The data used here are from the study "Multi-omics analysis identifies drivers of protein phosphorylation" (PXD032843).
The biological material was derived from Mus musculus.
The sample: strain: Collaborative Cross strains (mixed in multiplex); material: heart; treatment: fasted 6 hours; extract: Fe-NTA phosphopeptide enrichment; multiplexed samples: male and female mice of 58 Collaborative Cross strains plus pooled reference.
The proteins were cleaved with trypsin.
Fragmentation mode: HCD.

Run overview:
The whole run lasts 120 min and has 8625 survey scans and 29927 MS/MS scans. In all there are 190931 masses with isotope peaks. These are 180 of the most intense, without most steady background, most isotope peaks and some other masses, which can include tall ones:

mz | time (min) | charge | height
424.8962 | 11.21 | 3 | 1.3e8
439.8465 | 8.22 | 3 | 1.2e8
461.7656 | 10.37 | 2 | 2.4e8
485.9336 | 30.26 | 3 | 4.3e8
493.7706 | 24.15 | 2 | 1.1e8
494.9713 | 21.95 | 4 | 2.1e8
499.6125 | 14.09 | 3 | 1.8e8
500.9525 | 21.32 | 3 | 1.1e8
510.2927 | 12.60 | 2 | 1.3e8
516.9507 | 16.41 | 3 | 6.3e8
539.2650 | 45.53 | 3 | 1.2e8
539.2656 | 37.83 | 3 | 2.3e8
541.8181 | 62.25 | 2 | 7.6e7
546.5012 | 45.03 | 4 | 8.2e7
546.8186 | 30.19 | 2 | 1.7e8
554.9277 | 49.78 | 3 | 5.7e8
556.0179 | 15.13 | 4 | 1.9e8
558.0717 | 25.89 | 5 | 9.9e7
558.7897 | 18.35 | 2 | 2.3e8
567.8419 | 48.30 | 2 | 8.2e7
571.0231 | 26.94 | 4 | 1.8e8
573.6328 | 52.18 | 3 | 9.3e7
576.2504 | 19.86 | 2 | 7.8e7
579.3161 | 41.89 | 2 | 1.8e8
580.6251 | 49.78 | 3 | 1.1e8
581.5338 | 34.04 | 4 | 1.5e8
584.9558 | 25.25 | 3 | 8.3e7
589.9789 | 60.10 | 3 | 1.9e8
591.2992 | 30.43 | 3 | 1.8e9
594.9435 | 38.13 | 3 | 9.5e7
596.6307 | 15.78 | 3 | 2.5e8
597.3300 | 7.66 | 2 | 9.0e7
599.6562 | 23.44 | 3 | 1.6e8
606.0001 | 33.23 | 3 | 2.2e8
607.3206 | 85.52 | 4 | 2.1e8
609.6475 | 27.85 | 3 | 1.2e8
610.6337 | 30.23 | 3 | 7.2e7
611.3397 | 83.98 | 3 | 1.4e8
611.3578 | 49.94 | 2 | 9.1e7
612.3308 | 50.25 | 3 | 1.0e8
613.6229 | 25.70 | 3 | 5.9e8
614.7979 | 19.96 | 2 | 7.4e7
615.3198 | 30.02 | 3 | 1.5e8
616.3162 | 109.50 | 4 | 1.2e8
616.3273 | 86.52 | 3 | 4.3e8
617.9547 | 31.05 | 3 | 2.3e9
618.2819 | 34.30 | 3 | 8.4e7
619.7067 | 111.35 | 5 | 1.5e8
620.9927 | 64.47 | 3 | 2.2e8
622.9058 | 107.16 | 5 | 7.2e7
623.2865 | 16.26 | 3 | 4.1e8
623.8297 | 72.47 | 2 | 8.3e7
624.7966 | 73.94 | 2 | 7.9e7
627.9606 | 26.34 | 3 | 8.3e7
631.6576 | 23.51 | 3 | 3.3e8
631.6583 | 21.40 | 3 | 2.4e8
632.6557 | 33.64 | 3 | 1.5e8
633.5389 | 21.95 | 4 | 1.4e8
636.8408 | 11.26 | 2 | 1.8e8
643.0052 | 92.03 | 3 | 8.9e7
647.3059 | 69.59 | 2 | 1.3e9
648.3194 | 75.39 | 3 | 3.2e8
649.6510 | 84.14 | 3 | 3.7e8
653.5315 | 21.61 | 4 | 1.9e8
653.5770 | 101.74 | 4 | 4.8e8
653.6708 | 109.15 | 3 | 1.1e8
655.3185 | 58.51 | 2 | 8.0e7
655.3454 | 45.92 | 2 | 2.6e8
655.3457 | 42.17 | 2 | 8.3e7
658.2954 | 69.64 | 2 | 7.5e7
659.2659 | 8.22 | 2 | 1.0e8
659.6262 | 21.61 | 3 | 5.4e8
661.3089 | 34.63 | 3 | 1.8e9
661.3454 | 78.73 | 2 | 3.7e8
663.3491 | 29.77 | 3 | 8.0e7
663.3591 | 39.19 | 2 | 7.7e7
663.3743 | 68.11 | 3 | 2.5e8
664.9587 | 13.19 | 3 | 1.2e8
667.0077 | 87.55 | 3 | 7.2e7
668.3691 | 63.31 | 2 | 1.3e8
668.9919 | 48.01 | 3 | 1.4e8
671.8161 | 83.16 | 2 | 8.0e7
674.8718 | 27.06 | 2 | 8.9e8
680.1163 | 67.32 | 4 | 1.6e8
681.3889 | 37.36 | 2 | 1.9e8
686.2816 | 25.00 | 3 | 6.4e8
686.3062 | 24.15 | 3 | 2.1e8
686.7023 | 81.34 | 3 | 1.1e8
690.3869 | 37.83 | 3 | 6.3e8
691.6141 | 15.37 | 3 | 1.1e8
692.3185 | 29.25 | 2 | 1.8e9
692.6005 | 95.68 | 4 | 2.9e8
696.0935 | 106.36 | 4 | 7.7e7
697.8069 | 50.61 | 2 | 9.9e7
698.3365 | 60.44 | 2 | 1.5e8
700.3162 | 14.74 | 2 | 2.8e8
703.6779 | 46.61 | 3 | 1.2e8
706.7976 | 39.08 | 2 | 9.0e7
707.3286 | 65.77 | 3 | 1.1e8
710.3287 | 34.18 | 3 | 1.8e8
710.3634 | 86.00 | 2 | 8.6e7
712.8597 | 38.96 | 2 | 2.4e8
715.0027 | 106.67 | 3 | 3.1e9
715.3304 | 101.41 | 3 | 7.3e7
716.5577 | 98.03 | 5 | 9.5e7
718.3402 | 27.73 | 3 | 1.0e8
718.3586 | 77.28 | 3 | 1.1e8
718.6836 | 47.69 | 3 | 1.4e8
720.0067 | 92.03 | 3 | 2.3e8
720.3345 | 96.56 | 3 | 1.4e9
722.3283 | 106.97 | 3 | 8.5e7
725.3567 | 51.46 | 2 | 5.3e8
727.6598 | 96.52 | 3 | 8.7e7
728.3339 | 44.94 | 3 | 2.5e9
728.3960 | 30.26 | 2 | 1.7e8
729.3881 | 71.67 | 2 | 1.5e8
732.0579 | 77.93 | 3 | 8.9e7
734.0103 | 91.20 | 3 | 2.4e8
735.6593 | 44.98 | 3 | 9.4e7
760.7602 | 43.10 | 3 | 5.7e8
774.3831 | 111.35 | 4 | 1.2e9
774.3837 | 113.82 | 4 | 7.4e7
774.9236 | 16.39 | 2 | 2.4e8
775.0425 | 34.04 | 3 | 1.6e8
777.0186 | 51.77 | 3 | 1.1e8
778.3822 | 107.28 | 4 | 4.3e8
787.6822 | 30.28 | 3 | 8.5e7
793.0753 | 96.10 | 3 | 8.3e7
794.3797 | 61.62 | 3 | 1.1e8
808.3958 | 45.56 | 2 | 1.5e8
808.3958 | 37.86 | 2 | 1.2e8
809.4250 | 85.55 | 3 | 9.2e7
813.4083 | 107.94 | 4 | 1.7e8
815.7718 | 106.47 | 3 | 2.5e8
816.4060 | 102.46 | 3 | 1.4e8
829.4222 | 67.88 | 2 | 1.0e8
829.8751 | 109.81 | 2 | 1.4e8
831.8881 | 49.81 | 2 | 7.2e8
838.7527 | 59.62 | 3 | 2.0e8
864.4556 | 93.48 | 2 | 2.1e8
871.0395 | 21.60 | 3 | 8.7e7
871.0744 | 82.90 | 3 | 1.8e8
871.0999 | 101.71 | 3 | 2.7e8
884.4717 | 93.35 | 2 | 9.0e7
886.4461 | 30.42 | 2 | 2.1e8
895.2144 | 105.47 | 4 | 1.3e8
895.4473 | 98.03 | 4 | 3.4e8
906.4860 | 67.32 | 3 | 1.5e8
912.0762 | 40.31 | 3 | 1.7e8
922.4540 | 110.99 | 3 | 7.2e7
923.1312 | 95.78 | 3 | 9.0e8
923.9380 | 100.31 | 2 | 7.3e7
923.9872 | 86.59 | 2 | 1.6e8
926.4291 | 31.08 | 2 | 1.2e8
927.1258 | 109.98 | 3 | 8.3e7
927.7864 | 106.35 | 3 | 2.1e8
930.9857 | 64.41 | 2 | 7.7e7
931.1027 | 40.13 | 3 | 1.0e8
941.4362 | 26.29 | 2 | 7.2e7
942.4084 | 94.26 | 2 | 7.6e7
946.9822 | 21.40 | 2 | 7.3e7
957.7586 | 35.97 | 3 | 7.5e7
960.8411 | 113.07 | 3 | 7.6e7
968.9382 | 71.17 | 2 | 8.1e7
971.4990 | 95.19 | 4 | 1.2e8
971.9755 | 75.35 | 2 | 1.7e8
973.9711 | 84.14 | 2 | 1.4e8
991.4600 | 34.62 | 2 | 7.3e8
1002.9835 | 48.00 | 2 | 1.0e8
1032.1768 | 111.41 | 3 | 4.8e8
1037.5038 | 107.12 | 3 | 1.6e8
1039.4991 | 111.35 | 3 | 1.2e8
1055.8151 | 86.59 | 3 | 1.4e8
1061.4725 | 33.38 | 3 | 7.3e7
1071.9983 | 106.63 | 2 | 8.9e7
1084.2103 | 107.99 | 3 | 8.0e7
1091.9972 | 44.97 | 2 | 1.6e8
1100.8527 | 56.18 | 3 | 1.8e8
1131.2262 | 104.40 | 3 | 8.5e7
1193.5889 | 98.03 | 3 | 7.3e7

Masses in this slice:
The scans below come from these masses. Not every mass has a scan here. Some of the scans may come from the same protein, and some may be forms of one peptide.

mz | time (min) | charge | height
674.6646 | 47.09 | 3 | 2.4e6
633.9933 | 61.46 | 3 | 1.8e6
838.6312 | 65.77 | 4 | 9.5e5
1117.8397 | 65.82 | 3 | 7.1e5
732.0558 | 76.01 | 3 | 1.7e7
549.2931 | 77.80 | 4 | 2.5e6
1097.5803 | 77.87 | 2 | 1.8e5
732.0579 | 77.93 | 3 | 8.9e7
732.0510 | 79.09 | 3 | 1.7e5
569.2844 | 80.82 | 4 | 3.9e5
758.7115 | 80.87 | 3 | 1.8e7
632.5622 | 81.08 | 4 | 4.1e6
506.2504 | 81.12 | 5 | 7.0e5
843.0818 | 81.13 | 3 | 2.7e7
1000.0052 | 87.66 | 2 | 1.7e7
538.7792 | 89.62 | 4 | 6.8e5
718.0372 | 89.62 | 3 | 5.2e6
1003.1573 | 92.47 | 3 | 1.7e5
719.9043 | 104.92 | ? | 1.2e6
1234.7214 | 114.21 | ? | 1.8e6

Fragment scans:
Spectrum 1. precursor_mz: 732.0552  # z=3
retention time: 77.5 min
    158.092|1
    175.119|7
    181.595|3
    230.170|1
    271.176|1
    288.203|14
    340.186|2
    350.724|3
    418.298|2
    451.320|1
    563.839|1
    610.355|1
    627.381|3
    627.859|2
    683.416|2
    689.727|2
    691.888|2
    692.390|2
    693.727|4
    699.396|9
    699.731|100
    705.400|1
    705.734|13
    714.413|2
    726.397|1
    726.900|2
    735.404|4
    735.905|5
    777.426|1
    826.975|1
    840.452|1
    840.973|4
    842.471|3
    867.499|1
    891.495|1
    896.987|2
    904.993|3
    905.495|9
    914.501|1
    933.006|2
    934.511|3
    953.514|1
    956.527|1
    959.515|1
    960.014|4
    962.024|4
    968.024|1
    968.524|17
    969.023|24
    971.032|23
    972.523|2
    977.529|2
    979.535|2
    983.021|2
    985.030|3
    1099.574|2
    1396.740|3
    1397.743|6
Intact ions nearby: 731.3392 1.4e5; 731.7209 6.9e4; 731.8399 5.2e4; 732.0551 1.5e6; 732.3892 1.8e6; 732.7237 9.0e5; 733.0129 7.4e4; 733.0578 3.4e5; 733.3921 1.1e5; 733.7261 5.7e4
Sequence: (+304.21)-LGS(+79.97)RPSIQEQSPLELR (secure)
From: Xin actin-binding repeat-containing protein 1 (Xirp1, O70373)
Fragment annotation: y1-17 = 158.092 | y1 = 175.119 | y2-17 = 271.176 | y2 = 288.203 | internal PLE = 340.186 | b4-98^2+ = 350.724 | b1 = 418.298 | y5-17 = 610.355 | y5 = 627.381 | b9-98^2+ = 627.859 | b10-98^2+ = 691.888 | b10-98^2+ iso1 = 692.390 | prec-98^3+ = 699.396 | y6 = 714.413 | b11-98^2+ = 735.404 | b11-98^2+ iso1 = 735.905 | y7 = 842.471 | b14-98^2+ = 904.993 | y9 = 1099.574 | y12 = 1396.740

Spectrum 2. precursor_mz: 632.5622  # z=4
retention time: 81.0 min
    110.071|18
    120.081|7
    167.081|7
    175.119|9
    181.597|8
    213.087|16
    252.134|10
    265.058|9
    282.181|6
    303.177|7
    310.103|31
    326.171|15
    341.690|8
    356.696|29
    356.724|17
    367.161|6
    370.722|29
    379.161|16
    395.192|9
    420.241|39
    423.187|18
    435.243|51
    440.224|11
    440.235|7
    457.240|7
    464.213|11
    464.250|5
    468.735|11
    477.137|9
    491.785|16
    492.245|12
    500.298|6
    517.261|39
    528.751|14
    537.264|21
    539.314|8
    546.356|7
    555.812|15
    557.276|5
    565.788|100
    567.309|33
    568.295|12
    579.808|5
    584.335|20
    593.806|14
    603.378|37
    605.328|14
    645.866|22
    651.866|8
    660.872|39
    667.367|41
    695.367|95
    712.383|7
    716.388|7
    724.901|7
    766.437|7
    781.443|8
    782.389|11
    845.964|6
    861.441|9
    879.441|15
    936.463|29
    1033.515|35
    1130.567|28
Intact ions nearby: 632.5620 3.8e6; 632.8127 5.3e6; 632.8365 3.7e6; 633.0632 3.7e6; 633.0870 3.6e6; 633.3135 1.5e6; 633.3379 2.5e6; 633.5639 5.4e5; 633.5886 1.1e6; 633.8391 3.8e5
Sequence: (+304.21)-DFQPS(+79.97)PDLIPPGPDVQHQR (secure)
From: Xin actin-binding repeat-containing protein 1 (Xirp1, O70373)
Fragment annotation: immonium H = 110.071 | immonium F = 120.081 | y1 = 175.119 | internal PD = 213.087 | internal PPG = 252.134 | internal PS(+79.97) = 265.058 | y2 = 303.177 | internal PDL = 326.171 | internal PGPD = 367.161 | b1 = 420.241 | y7^2+ = 440.224 | y3 = 440.235 | internal PPGPD = 464.213 | y8^2+ = 468.735 | internal PS(+79.97)PD = 477.137 | y9^2+ = 517.261 | a2 = 539.314 | y10-17^2+ = 557.276 | y10^2+ = 565.788 | b2 = 567.309 | y4 = 568.295 | y5 = 667.367 | b3 = 695.367 | y6 = 782.389 | b5-98 = 861.441 | y7 = 879.441 | y8 = 936.463 | y9 = 1033.515 | y10 = 1130.567

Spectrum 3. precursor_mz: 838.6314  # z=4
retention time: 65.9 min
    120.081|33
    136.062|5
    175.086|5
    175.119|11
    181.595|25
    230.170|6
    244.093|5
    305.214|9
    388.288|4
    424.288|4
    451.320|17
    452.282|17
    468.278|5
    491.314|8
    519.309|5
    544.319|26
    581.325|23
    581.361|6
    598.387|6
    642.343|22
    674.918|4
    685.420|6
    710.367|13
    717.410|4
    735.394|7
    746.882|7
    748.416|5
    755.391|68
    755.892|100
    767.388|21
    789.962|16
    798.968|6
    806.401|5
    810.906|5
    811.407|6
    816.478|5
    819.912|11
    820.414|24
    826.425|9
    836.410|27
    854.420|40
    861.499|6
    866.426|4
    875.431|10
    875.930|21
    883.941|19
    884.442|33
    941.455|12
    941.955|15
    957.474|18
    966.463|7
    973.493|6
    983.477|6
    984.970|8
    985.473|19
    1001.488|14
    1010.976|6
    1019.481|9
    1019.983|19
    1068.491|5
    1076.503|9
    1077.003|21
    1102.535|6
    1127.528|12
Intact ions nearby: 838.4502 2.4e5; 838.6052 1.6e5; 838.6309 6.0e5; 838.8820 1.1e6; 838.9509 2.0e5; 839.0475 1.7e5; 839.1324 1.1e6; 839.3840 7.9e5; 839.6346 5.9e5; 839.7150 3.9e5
Sequence: (+304.21)-FEEGSFTNS(+79.97)SDQEPEGLRPSGGDVQAAR (probable) / (+304.21)-FEEGSFTNSS(+79.97)DQEPEGLRPSGGDVQAAR (outside chance)
Same sequence; the site is what is uncertain.
From: Xin actin-binding repeat-containing protein 1 (Xirp1, O70373)
Fragment annotation (top candidate): immonium F = 120.081 | y1 = 175.119 | internal DQ = 244.093 | cleaved tag = 305.214 | a1 = 424.288 | b1 = 452.282 | y5 = 544.319 | b2 = 581.325 | y13^2+ = 642.343 | b3 = 710.367 | y15-17^2+ = 746.882 | y15^2+ = 755.391 | y15^2+ iso1 = 755.892 | b4 = 767.388 | y16-18^2+ = 810.906 | y16-18^2+ iso1 = 811.407 | y16^2+ = 819.912 | a5 = 826.425 | b5-18 = 836.410 | b5 = 854.420 | y17-17^2+ = 875.431 | y17-17^2+ iso1 = 875.930 | y17^2+ = 883.941 | y17^2+ iso1 = 884.442 | y18^2+ = 941.455 | y18^2+ iso1 = 941.955 | y10 = 957.474 | a6 = 973.493 | b6-18 = 983.477 | y19^2+ = 984.970 | b6 = 1001.488 | y20-98^2+ = 1019.481 | y20-98^2+ iso1 = 1019.983 | y21-98^2+ = 1076.503 | y21-98^2+ iso1 = 1077.003 | b7 = 1102.535

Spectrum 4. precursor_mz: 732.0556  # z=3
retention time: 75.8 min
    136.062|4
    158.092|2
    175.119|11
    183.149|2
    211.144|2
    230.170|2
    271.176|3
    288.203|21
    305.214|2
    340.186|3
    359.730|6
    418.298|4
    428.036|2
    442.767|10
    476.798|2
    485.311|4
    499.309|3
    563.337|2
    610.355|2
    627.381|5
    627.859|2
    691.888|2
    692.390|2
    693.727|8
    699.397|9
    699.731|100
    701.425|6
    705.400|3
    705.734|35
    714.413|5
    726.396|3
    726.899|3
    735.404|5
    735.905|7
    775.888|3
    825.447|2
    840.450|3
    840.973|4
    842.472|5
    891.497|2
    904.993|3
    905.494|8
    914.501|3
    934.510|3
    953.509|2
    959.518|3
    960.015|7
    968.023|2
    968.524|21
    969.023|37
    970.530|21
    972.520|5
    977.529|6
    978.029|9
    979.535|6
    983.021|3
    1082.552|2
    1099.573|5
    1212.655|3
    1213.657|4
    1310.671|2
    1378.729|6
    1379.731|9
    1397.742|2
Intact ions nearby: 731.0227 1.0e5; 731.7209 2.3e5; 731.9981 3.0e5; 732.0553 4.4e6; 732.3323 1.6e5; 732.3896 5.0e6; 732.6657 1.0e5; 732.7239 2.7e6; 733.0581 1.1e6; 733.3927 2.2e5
The same precursor as scan 1, but 2 min earlier. A modification may sit on another residue here, which would move the fragments between the two sites. Shared peaks include scan 1's b1, y1, y2, y5, y6, y7 and y9.
Sequence: (+304.21)-LGSRPS(+79.97)IQEQSPLELR (secure)
From: Xin actin-binding repeat-containing protein 1 (Xirp1, O70373)
Fragment annotation: y1-17 = 158.092 | y1 = 175.119 | y2-17 = 271.176 | y2 = 288.203 | cleaved tag = 305.214 | internal PLE = 340.186 | b4^2+ = 359.730 | b1 = 418.298 | b6-98^2+ = 442.767 | b7-98^2+ = 499.309 | b8-98^2+ = 563.337 | y5-17 = 610.355 | y5 = 627.381 | b9-98^2+ = 627.859 | b10-98^2+ = 691.888 | b10-98^2+ iso1 = 692.390 | prec-98^3+ = 699.397 | b4-17 = 701.425 | y6 = 714.413 | b11-98^2+ = 735.404 | b11-98^2+ iso1 = 735.905 | y7-17 = 825.447 | y7 = 842.472 | b14-98^2+ = 904.993 | y8-18 = 953.509 | y9-17 = 1082.552 | y9 = 1099.573 | y10 = 1212.655 | y10 iso1 = 1213.657 | y12-98 = 1378.729 | y12-98 iso1 = 1379.731

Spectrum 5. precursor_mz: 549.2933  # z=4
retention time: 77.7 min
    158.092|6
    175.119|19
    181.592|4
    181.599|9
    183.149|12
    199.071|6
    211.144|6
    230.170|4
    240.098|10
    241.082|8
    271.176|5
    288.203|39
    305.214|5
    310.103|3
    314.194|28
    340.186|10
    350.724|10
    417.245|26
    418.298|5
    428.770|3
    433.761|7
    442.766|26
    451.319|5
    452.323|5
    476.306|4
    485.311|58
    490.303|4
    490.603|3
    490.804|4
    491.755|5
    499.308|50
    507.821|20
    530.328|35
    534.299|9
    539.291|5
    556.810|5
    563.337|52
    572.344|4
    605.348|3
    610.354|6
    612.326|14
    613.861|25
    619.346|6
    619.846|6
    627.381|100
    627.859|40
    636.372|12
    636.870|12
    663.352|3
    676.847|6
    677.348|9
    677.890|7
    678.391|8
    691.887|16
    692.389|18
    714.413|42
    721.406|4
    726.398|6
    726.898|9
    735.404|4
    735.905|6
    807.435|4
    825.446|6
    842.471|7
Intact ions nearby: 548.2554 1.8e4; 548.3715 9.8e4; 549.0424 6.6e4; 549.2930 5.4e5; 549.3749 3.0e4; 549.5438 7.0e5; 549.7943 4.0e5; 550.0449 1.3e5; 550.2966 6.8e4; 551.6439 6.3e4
Same neutral mass as scan 1, in a different charge state and at about the same time. Recurring here: scan 1's b1, y1, y2, y5, y6 and y7.
Sequence: (+304.21)-LGS(+79.97)RPSIQEQSPLELR (favoured) / (+304.21)-LGSRPS(+79.97)IQEQSPLELR (outside chance)
Same sequence; the site is what is uncertain.
From: Xin actin-binding repeat-containing protein 1 (Xirp1, O70373)
Fragment annotation (top candidate): y1-17 = 158.092 | y1 = 175.119 | internal PL-28 = 183.149 | internal PL = 211.144 | y2-17 = 271.176 | y2 = 288.203 | cleaved tag = 305.214 | y5^2+ = 314.194 | internal PLE = 340.186 | b4-98^2+ = 350.724 | y3 = 417.245 | b1 = 418.298 | b6-98^2+ = 442.766 | b6^2+ = 491.755 | b7-98^2+ = 499.308 | y4 = 530.328 | b7-18^2+ = 539.291 | b8-98^2+ = 563.337 | y5-17 = 610.354 | b8^2+ = 612.326 | y5 = 627.381 | b9-98^2+ = 627.859 | b9^2+ = 676.847 | b9^2+ iso1 = 677.348 | b10-98^2+ = 691.887 | b10-98^2+ iso1 = 692.389 | y6 = 714.413 | b11-98^2+ = 735.404 | b11-98^2+ iso1 = 735.905 | y7-17 = 825.446 | y7 = 842.471

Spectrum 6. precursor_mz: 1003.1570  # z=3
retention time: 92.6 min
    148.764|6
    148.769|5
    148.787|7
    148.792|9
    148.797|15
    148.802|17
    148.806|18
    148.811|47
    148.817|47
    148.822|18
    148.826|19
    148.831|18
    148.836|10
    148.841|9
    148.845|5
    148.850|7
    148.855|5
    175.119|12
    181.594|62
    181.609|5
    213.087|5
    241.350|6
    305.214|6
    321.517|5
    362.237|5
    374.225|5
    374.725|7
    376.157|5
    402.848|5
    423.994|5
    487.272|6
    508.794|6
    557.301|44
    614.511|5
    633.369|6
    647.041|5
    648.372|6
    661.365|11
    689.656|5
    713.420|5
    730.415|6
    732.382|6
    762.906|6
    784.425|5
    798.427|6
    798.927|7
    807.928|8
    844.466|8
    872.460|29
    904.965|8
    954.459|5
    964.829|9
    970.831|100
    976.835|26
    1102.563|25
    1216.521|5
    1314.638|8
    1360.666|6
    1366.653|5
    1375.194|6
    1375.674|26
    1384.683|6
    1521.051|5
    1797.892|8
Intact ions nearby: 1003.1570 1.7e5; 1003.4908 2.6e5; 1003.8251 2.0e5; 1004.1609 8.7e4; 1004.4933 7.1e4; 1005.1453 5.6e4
Sequence: (+304.21)-AASGRPEAS(+79.97)PLGSGAPDLQEAMQNLR (probable)
From: Xin actin-binding repeat-containing protein 1 (Xirp1, O70373)
Fragment annotation: y1 = 175.119 | cleaved tag = 305.214 | b5^2+ = 374.225 | b7^2+ = 487.272 | b9-98^2+ = 557.301 | b5-17 = 730.415 | y6 = 732.382 | b14-98^2+ = 762.906 | b15-98^2+ = 798.427 | b15-98^2+ iso1 = 798.927 | y9 = 1102.563 | y11 = 1314.638

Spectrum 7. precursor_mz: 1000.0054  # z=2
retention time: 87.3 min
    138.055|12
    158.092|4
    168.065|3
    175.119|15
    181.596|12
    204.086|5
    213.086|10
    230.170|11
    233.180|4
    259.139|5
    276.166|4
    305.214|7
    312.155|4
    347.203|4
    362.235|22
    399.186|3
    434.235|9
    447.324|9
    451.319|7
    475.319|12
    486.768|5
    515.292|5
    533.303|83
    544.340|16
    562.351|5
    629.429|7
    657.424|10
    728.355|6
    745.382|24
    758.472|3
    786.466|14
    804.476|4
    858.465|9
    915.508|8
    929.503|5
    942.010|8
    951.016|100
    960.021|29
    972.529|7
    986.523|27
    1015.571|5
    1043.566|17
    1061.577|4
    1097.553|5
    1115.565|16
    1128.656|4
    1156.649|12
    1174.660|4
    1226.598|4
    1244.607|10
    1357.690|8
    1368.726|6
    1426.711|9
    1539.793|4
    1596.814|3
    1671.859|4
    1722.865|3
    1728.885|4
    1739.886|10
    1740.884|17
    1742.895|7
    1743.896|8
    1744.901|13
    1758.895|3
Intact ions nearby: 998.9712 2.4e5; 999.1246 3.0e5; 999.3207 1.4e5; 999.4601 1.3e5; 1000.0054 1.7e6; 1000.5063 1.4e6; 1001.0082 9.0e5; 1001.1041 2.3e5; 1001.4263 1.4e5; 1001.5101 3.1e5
Sequence: (+304.21)-GIS(+79.97)LEEGALPDVSATR (secure)
From: Xin actin-binding repeat-containing protein 1 (Xirp1, O70373)
Fragment annotation: y1-17 = 158.092 | y1 = 175.119 | internal PD = 213.086 | y2-17 = 259.139 | y2 = 276.166 | cleaved tag = 305.214 | internal PDV = 312.155 | y3 = 347.203 | b1 = 362.235 | internal PDVS = 399.186 | y4 = 434.235 | a2 = 447.324 | b2 = 475.319 | y5-18 = 515.292 | y5 = 533.303 | b3-98 = 544.340 | b4-98 = 657.424 | y7-17 = 728.355 | y7 = 745.382 | b5-98 = 786.466 | y8 = 858.465 | b6-98 = 915.508 | y9 = 929.503 | prec-98^2+ = 951.016 | b7-98 = 972.529 | y10 = 986.523 | b8-98 = 1043.566 | y11-18 = 1097.553 | y11 = 1115.565 | b9-98 = 1156.649 | y12-18 = 1226.598 | y12 = 1244.607 | y13 = 1357.690 | b11-98 = 1368.726 | y14-98 = 1426.711 | y15-98 = 1539.793

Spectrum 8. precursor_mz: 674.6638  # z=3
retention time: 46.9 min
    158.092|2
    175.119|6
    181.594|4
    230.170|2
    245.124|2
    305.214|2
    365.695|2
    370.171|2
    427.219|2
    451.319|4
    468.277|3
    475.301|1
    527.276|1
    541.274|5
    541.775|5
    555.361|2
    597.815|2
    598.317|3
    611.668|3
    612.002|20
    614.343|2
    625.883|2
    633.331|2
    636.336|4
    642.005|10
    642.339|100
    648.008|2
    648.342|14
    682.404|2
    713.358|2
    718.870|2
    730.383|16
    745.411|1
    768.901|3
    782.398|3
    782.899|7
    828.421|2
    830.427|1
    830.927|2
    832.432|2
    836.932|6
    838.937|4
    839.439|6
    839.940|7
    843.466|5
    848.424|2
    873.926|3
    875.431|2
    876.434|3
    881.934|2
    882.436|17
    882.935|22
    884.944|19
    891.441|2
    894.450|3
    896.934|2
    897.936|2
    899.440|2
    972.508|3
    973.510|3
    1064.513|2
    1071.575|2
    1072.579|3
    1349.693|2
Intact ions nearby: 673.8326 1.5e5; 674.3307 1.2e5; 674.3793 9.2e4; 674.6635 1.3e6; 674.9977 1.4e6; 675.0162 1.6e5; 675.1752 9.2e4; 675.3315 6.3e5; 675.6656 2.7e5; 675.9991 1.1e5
Sequence: (+304.21)-YC(+57.02)S(+79.97)RVEIPSGQVSR (secure)
From: Xin actin-binding repeat-containing protein 1 (Xirp1, O70373)
Fragment annotation: y1-17 = 158.092 | y1 = 175.119 | y2-17 = 245.124 | cleaved tag = 305.214 | y7^2+ = 365.695 | b4-98^2+ = 427.219 | b1 = 468.277 | b6-98^2+ = 541.274 | b6-98^2+ iso1 = 541.775 | b7-98^2+ = 597.815 | y11^2+ = 614.343 | y6 = 633.331 | prec-98^3+ = 642.005 | y7-17 = 713.358 | y7 = 730.383 | b11-98^2+ = 782.398 | y8 = 843.466 | y9 = 972.508 | y9 iso1 = 973.510 | y10 = 1071.575

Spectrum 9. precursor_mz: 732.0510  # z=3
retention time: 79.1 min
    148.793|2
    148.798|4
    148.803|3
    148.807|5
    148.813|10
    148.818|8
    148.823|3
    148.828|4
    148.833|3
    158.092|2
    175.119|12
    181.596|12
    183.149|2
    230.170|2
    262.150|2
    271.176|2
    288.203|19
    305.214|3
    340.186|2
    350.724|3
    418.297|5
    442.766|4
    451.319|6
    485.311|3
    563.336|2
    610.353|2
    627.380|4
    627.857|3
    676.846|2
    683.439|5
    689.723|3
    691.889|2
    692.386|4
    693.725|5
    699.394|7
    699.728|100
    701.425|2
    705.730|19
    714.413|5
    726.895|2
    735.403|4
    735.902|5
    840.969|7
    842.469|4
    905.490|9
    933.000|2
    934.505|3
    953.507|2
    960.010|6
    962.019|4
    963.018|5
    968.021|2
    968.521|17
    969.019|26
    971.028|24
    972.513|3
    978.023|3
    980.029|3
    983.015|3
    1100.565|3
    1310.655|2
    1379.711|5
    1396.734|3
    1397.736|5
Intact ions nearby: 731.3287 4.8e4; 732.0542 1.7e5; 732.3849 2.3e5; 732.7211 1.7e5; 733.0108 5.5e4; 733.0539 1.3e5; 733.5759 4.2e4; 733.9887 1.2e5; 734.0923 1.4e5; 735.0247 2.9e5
The same precursor as scan 1, but 2 min later. Recurring here: that scan's b1, y1, y2, y5, y6, y7 and y12.
Sequence: (+304.21)-LGS(+79.97)RPSIQEQSPLELR (probable) / (+304.21)-LGSRPS(+79.97)IQEQSPLELR (outside chance)
Same sequence; the site is what is uncertain.
From: Xin actin-binding repeat-containing protein 1 (Xirp1, O70373)
Fragment annotation (top candidate): y1-17 = 158.092 | y1 = 175.119 | y2-17 = 271.176 | y2 = 288.203 | cleaved tag = 305.214 | internal PLE = 340.186 | b4-98^2+ = 350.724 | b1 = 418.297 | b6-98^2+ = 442.766 | b8-98^2+ = 563.336 | y5-17 = 610.353 | y5 = 627.380 | b9-98^2+ = 627.857 | b9^2+ = 676.846 | b10-98^2+ = 691.889 | prec-98^3+ = 699.394 | y6 = 714.413 | b11-98^2+ = 735.403 | b11-98^2+ iso1 = 735.902 | y7 = 842.469 | y8-18 = 953.507 | y12-17 = 1379.711 | y12 = 1396.734 | y12 iso1 = 1397.736

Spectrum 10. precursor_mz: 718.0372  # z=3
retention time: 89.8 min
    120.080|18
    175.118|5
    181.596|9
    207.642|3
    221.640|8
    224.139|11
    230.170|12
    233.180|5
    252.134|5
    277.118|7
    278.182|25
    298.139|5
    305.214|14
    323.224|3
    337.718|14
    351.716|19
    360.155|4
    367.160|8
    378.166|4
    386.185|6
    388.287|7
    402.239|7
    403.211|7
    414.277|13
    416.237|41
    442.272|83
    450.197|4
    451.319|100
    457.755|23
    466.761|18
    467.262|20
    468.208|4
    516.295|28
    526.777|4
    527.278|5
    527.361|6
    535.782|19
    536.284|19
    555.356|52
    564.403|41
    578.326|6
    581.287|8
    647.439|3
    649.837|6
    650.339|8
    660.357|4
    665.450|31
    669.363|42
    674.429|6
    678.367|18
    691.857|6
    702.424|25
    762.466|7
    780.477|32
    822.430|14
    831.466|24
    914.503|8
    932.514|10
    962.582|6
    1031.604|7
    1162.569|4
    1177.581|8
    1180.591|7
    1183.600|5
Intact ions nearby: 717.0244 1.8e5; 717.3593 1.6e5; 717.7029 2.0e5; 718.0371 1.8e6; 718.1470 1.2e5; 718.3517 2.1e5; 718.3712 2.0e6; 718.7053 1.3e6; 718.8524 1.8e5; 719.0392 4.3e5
Sequence: (+304.21)-HLFETC(+57.02)S(+79.97)LDTLK(+304.21) (secure)
From: Xin actin-binding repeat-containing protein 1 (Xirp1, O70373)
Fragment annotation: immonium F = 120.080 | b1^2+ = 221.640 | internal FE = 277.118 | b2^2+ = 278.182 | cleaved tag = 305.214 | b3^2+ = 351.716 | internal FET-18 = 360.155 | internal FET = 378.166 | a1 = 414.277 | b4^2+ = 416.237 | b1 = 442.272 | y1 = 451.319 | b5-18^2+ = 457.755 | b5^2+ = 466.761 | b5^2+ iso1 = 467.262 | a2 = 527.361 | b2 = 555.356 | y2 = 564.403 | b7-98^2+ = 581.287 | y3-18 = 647.439 | y3 = 665.450 | a3 = 674.429 | b3 = 702.424 | y4-18 = 762.466 | y4 = 780.477 | b4 = 831.466 | b5-18 = 914.503 | b5 = 932.514 | y6-98 = 962.582

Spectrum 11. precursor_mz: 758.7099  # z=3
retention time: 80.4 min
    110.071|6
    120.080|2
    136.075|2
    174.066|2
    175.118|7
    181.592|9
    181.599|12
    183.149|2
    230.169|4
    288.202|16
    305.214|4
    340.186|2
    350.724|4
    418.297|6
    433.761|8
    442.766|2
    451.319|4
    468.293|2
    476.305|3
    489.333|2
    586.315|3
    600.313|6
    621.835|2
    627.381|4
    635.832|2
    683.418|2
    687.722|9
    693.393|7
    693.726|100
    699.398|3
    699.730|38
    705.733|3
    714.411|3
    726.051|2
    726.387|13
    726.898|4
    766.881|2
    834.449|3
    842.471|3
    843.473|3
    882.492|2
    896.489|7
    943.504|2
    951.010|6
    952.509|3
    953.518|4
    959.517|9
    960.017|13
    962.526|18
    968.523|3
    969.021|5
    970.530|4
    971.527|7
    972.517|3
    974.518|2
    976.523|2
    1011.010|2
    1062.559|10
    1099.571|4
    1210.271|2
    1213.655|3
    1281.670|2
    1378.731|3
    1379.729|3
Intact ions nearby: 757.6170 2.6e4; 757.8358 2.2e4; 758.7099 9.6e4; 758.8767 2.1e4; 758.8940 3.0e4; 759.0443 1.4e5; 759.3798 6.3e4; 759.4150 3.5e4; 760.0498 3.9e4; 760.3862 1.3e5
Relative to scan 4, the neutral mass is about 79.96 Da heavier. The peaks in common include that scan's b1, y1, y2, y5, y6, y7 and y9.
Sequence: (+304.21)-LGS(+79.97)RPS(+79.97)IQEQSPLELR (probable)
From: Xin actin-binding repeat-containing protein 1 (Xirp1, O70373)
Fragment annotation: y1 = 175.118 | y2 = 288.202 | cleaved tag = 305.214 | b4-98^2+ = 350.724 | b1 = 418.297 | y5 = 627.381 | y6 = 714.411 | prec-98^3+ = 726.051 | y7 = 842.471 | y9 = 1099.571 | y11-98 = 1281.670 | y12-98 = 1378.731 | y12-98 iso1 = 1379.729

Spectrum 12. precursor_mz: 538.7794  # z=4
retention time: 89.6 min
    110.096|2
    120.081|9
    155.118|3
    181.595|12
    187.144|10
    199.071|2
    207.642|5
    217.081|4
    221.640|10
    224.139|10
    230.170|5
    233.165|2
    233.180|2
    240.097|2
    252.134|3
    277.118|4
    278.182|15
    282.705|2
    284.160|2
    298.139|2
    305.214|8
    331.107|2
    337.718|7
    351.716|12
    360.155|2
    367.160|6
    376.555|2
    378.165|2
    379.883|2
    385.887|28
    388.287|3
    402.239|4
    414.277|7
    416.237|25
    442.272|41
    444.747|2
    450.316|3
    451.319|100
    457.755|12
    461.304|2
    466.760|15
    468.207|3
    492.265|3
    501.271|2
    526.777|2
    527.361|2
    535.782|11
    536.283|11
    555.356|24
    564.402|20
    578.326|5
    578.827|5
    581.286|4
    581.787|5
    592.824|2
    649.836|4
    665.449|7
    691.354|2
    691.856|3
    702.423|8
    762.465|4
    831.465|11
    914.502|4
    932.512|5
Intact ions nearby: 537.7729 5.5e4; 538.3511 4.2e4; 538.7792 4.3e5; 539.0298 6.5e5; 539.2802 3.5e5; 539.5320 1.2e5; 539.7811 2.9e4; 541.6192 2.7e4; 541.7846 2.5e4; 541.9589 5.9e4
Same neutral mass as scan 10, at another charge and at about the same time. Recurring here: that scan's b3^2+, b4, b4^2+, b5, b5^2+, y1, y2 and y3.
Sequence: (+304.21)-HLFETC(+57.02)S(+79.97)LDTLK(+304.21) (probable)
From: Xin actin-binding repeat-containing protein 1 (Xirp1, O70373)
Fragment annotation: immonium F = 120.081 | internal DT-18 = 199.071 | internal DT = 217.081 | b1^2+ = 221.640 | internal FE = 277.118 | b2^2+ = 278.182 | y2^2+ = 282.705 | cleaved tag = 305.214 | b3^2+ = 351.716 | internal FET-18 = 360.155 | internal FET = 378.165 | a1 = 414.277 | b4^2+ = 416.237 | b1 = 442.272 | y1 = 451.319 | b5-18^2+ = 457.755 | b5^2+ = 466.760 | a2 = 527.361 | b2 = 555.356 | y2 = 564.402 | b7-98^2+ = 581.286 | b7-98^2+ iso1 = 581.787 | y3 = 665.449 | b3 = 702.423 | y4-18 = 762.465 | b4 = 831.465 | b5-18 = 914.502 | b5 = 932.512

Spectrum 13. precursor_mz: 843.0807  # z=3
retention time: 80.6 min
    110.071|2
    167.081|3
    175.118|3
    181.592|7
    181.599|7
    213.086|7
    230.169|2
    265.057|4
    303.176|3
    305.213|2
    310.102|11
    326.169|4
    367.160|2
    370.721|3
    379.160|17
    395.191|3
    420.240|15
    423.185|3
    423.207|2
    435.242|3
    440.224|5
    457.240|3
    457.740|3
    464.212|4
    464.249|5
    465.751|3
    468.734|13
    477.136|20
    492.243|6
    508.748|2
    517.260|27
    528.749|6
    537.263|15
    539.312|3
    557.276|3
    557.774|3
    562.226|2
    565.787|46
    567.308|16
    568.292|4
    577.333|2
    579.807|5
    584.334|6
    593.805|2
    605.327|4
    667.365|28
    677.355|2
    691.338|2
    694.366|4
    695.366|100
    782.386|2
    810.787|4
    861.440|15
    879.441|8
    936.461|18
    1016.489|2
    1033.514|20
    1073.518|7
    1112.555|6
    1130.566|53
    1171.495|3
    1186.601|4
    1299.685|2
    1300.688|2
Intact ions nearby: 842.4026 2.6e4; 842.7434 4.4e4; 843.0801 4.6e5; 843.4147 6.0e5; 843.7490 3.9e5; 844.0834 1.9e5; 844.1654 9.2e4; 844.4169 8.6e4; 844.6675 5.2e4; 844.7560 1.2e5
Same neutral mass as scan 2, in a different charge state and at about the same time. Recurring here: scan 2's y7, y7^2+, y8, y8^2+, y9, y9^2+, y10 and y10^2+.
Sequence: (+304.21)-DFQPS(+79.97)PDLIPPGPDVQHQR (secure)
From: Xin actin-binding repeat-containing protein 1 (Xirp1, O70373)
Fragment annotation: immonium H = 110.071 | y1 = 175.118 | internal PD = 213.086 | internal PS(+79.97) = 265.057 | y2 = 303.176 | cleaved tag = 305.213 | internal PDL = 326.169 | internal PGPD = 367.160 | b1 = 420.240 | y3-17 = 423.207 | y7^2+ = 440.224 | internal PPGPD = 464.212 | y8^2+ = 468.734 | internal PS(+79.97)PD = 477.136 | y9-17^2+ = 508.748 | y9^2+ = 517.260 | a2 = 539.312 | y10-17^2+ = 557.276 | y10-17^2+ iso1 = 557.774 | y10^2+ = 565.787 | b2 = 567.308 | y4 = 568.292 | y5 = 667.365 | b3-18 = 677.355 | b3 = 695.366 | y6 = 782.386 | b5-98 = 861.440 | y7 = 879.441 | y8 = 936.461 | y9-17 = 1016.489 | y9 = 1033.514 | b7-98 = 1073.518 | y10-18 = 1112.555 | y10 = 1130.566 | b7 = 1171.495 | b8-98 = 1186.601 | b9-98 = 1299.685 | b9-98 iso1 = 1300.688

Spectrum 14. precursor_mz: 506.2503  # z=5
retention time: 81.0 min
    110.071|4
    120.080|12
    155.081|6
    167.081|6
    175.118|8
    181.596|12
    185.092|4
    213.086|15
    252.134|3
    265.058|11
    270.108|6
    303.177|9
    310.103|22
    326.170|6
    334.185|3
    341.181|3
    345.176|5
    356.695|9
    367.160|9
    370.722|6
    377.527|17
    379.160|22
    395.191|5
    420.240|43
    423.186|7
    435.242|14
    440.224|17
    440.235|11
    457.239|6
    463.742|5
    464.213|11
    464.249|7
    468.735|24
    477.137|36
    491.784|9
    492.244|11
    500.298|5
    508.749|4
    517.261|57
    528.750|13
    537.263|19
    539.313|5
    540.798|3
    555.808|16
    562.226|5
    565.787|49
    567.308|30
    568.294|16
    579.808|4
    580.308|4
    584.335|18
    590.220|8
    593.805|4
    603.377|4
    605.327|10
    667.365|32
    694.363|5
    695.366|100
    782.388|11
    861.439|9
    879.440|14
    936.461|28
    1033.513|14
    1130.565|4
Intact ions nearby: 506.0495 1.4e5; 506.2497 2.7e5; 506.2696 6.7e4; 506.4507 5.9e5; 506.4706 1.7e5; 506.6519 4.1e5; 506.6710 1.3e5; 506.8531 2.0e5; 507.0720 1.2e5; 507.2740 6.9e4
Same neutral mass as scan 2, in a different charge state and at about the same time. Recurring here: that scan's y7, y7^2+, y8, y8^2+, y9, y9^2+, y10 and y10^2+.
Sequence: (+304.21)-DFQPS(+79.97)PDLIPPGPDVQHQR (secure)
From: Xin actin-binding repeat-containing protein 1 (Xirp1, O70373)
Fragment annotation: immonium H = 110.071 | immonium F = 120.080 | internal PG = 155.081 | y1 = 175.118 | internal PD-28 = 185.092 | internal PD = 213.086 | internal PPG = 252.134 | internal PS(+79.97) = 265.058 | internal GPD = 270.108 | y2 = 303.177 | internal PDL = 326.170 | y5^2+ = 334.185 | y9^3+ = 345.176 | internal PGPD = 367.160 | y10^3+ = 377.527 | b1 = 420.240 | y7^2+ = 440.224 | y3 = 440.235 | internal PPGPD = 464.213 | y8^2+ = 468.735 | internal PS(+79.97)PD = 477.137 | y9-17^2+ = 508.749 | y9^2+ = 517.261 | a2 = 539.313 | y10^2+ = 565.787 | b2 = 567.308 | y4 = 568.294 | internal PS(+79.97)PDL = 590.220 | y5 = 667.365 | b3 = 695.366 | y6 = 782.388 | b5-98 = 861.439 | y7 = 879.440 | y8 = 936.461 | y9 = 1033.513 | y10 = 1130.565

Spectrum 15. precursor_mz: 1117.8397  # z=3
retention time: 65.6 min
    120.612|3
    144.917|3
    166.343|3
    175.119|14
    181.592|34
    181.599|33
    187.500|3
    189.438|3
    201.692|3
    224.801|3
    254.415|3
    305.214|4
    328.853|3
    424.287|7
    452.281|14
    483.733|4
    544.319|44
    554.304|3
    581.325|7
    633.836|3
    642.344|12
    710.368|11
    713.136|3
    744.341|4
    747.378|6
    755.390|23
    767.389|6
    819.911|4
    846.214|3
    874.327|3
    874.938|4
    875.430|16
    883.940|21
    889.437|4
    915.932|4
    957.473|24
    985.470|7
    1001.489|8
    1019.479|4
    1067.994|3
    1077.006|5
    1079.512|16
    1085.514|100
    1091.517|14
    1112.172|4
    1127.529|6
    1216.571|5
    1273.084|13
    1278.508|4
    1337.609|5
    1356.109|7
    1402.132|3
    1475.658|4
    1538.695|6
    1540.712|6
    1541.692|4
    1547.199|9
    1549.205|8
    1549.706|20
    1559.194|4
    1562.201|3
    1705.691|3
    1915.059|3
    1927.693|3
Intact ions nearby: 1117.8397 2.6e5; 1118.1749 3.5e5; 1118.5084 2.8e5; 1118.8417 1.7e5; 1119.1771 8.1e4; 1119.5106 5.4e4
Sequence: (+304.21)-FEEGSFTNSS(+79.97)DQEPEGLRPSGGDVQAAR (uncertain) / (+304.21)-FEEGSFTNS(+79.97)SDQEPEGLRPSGGDVQAAR (outside chance)
Same sequence; the site is what is uncertain.
From: Xin actin-binding repeat-containing protein 1 (Xirp1, O70373)
Fragment annotation (top candidate): y1 = 175.119 | cleaved tag = 305.214 | a1 = 424.287 | b1 = 452.281 | y5 = 544.319 | b2 = 581.325 | y13-17^2+ = 633.836 | y13^2+ = 642.344 | b3 = 710.368 | y15^2+ = 755.390 | b4 = 767.389 | y16^2+ = 819.911 | y17-18^2+ = 874.938 | y17-17^2+ = 875.430 | y17^2+ = 883.940 | y10 = 957.473 | b6 = 1001.489 | y20-98^2+ = 1019.479 | prec-17^3+ = 1112.172 | b8 = 1216.571

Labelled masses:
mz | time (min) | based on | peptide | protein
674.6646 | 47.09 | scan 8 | (+304.21)-YC(+57.02)S(+79.97)RVEIPSGQVSR | Xirp1
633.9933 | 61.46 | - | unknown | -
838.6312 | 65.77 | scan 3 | (+304.21)-FEEGSFTNS(+79.97)SDQEPEGLRPSGGDVQAAR (site uncertain) | Xirp1
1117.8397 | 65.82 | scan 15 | (+304.21)-FEEGSFTNSS(+79.97)DQEPEGLRPSGGDVQAAR (site uncertain) | Xirp1
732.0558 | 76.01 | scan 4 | (+304.21)-LGSRPS(+79.97)IQEQSPLELR | Xirp1
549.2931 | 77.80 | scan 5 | (+304.21)-LGS(+79.97)RPSIQEQSPLELR (site uncertain) | Xirp1
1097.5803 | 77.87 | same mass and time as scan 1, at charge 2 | (+304.21)-LGS(+79.97)RPSIQEQSPLELR | Xirp1
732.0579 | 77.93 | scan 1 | (+304.21)-LGS(+79.97)RPSIQEQSPLELR | Xirp1
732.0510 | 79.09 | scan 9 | (+304.21)-LGS(+79.97)RPSIQEQSPLELR (site uncertain) | Xirp1
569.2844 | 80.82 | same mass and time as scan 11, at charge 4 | (+304.21)-LGS(+79.97)RPS(+79.97)IQEQSPLELR | Xirp1
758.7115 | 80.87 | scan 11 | (+304.21)-LGS(+79.97)RPS(+79.97)IQEQSPLELR | Xirp1
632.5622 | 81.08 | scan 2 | (+304.21)-DFQPS(+79.97)PDLIPPGPDVQHQR | Xirp1
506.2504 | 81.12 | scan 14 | (+304.21)-DFQPS(+79.97)PDLIPPGPDVQHQR | Xirp1
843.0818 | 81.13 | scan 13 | (+304.21)-DFQPS(+79.97)PDLIPPGPDVQHQR | Xirp1
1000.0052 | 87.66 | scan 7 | (+304.21)-GIS(+79.97)LEEGALPDVSATR | Xirp1
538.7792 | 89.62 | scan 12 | (+304.21)-HLFETC(+57.02)S(+79.97)LDTLK(+304.21) | Xirp1
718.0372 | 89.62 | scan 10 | (+304.21)-HLFETC(+57.02)S(+79.97)LDTLK(+304.21) | Xirp1
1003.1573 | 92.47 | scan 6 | (+304.21)-AASGRPEAS(+79.97)PLGSGAPDLQEAMQNLR | Xirp1
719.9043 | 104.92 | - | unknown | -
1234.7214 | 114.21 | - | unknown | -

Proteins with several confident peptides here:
- Scans 1, 2, 3, 4, 5, 6, 7, 8, 9, 10, 11, 12, 13, 14 and 15: 7 peptides of Xin actin-binding repeat-containing protein 1 (Xirp1, O70373). These scans cover residues 130-157, 203-218, 293-308, 328-358, 686-699 and 1038-1063 of its 1129 residues.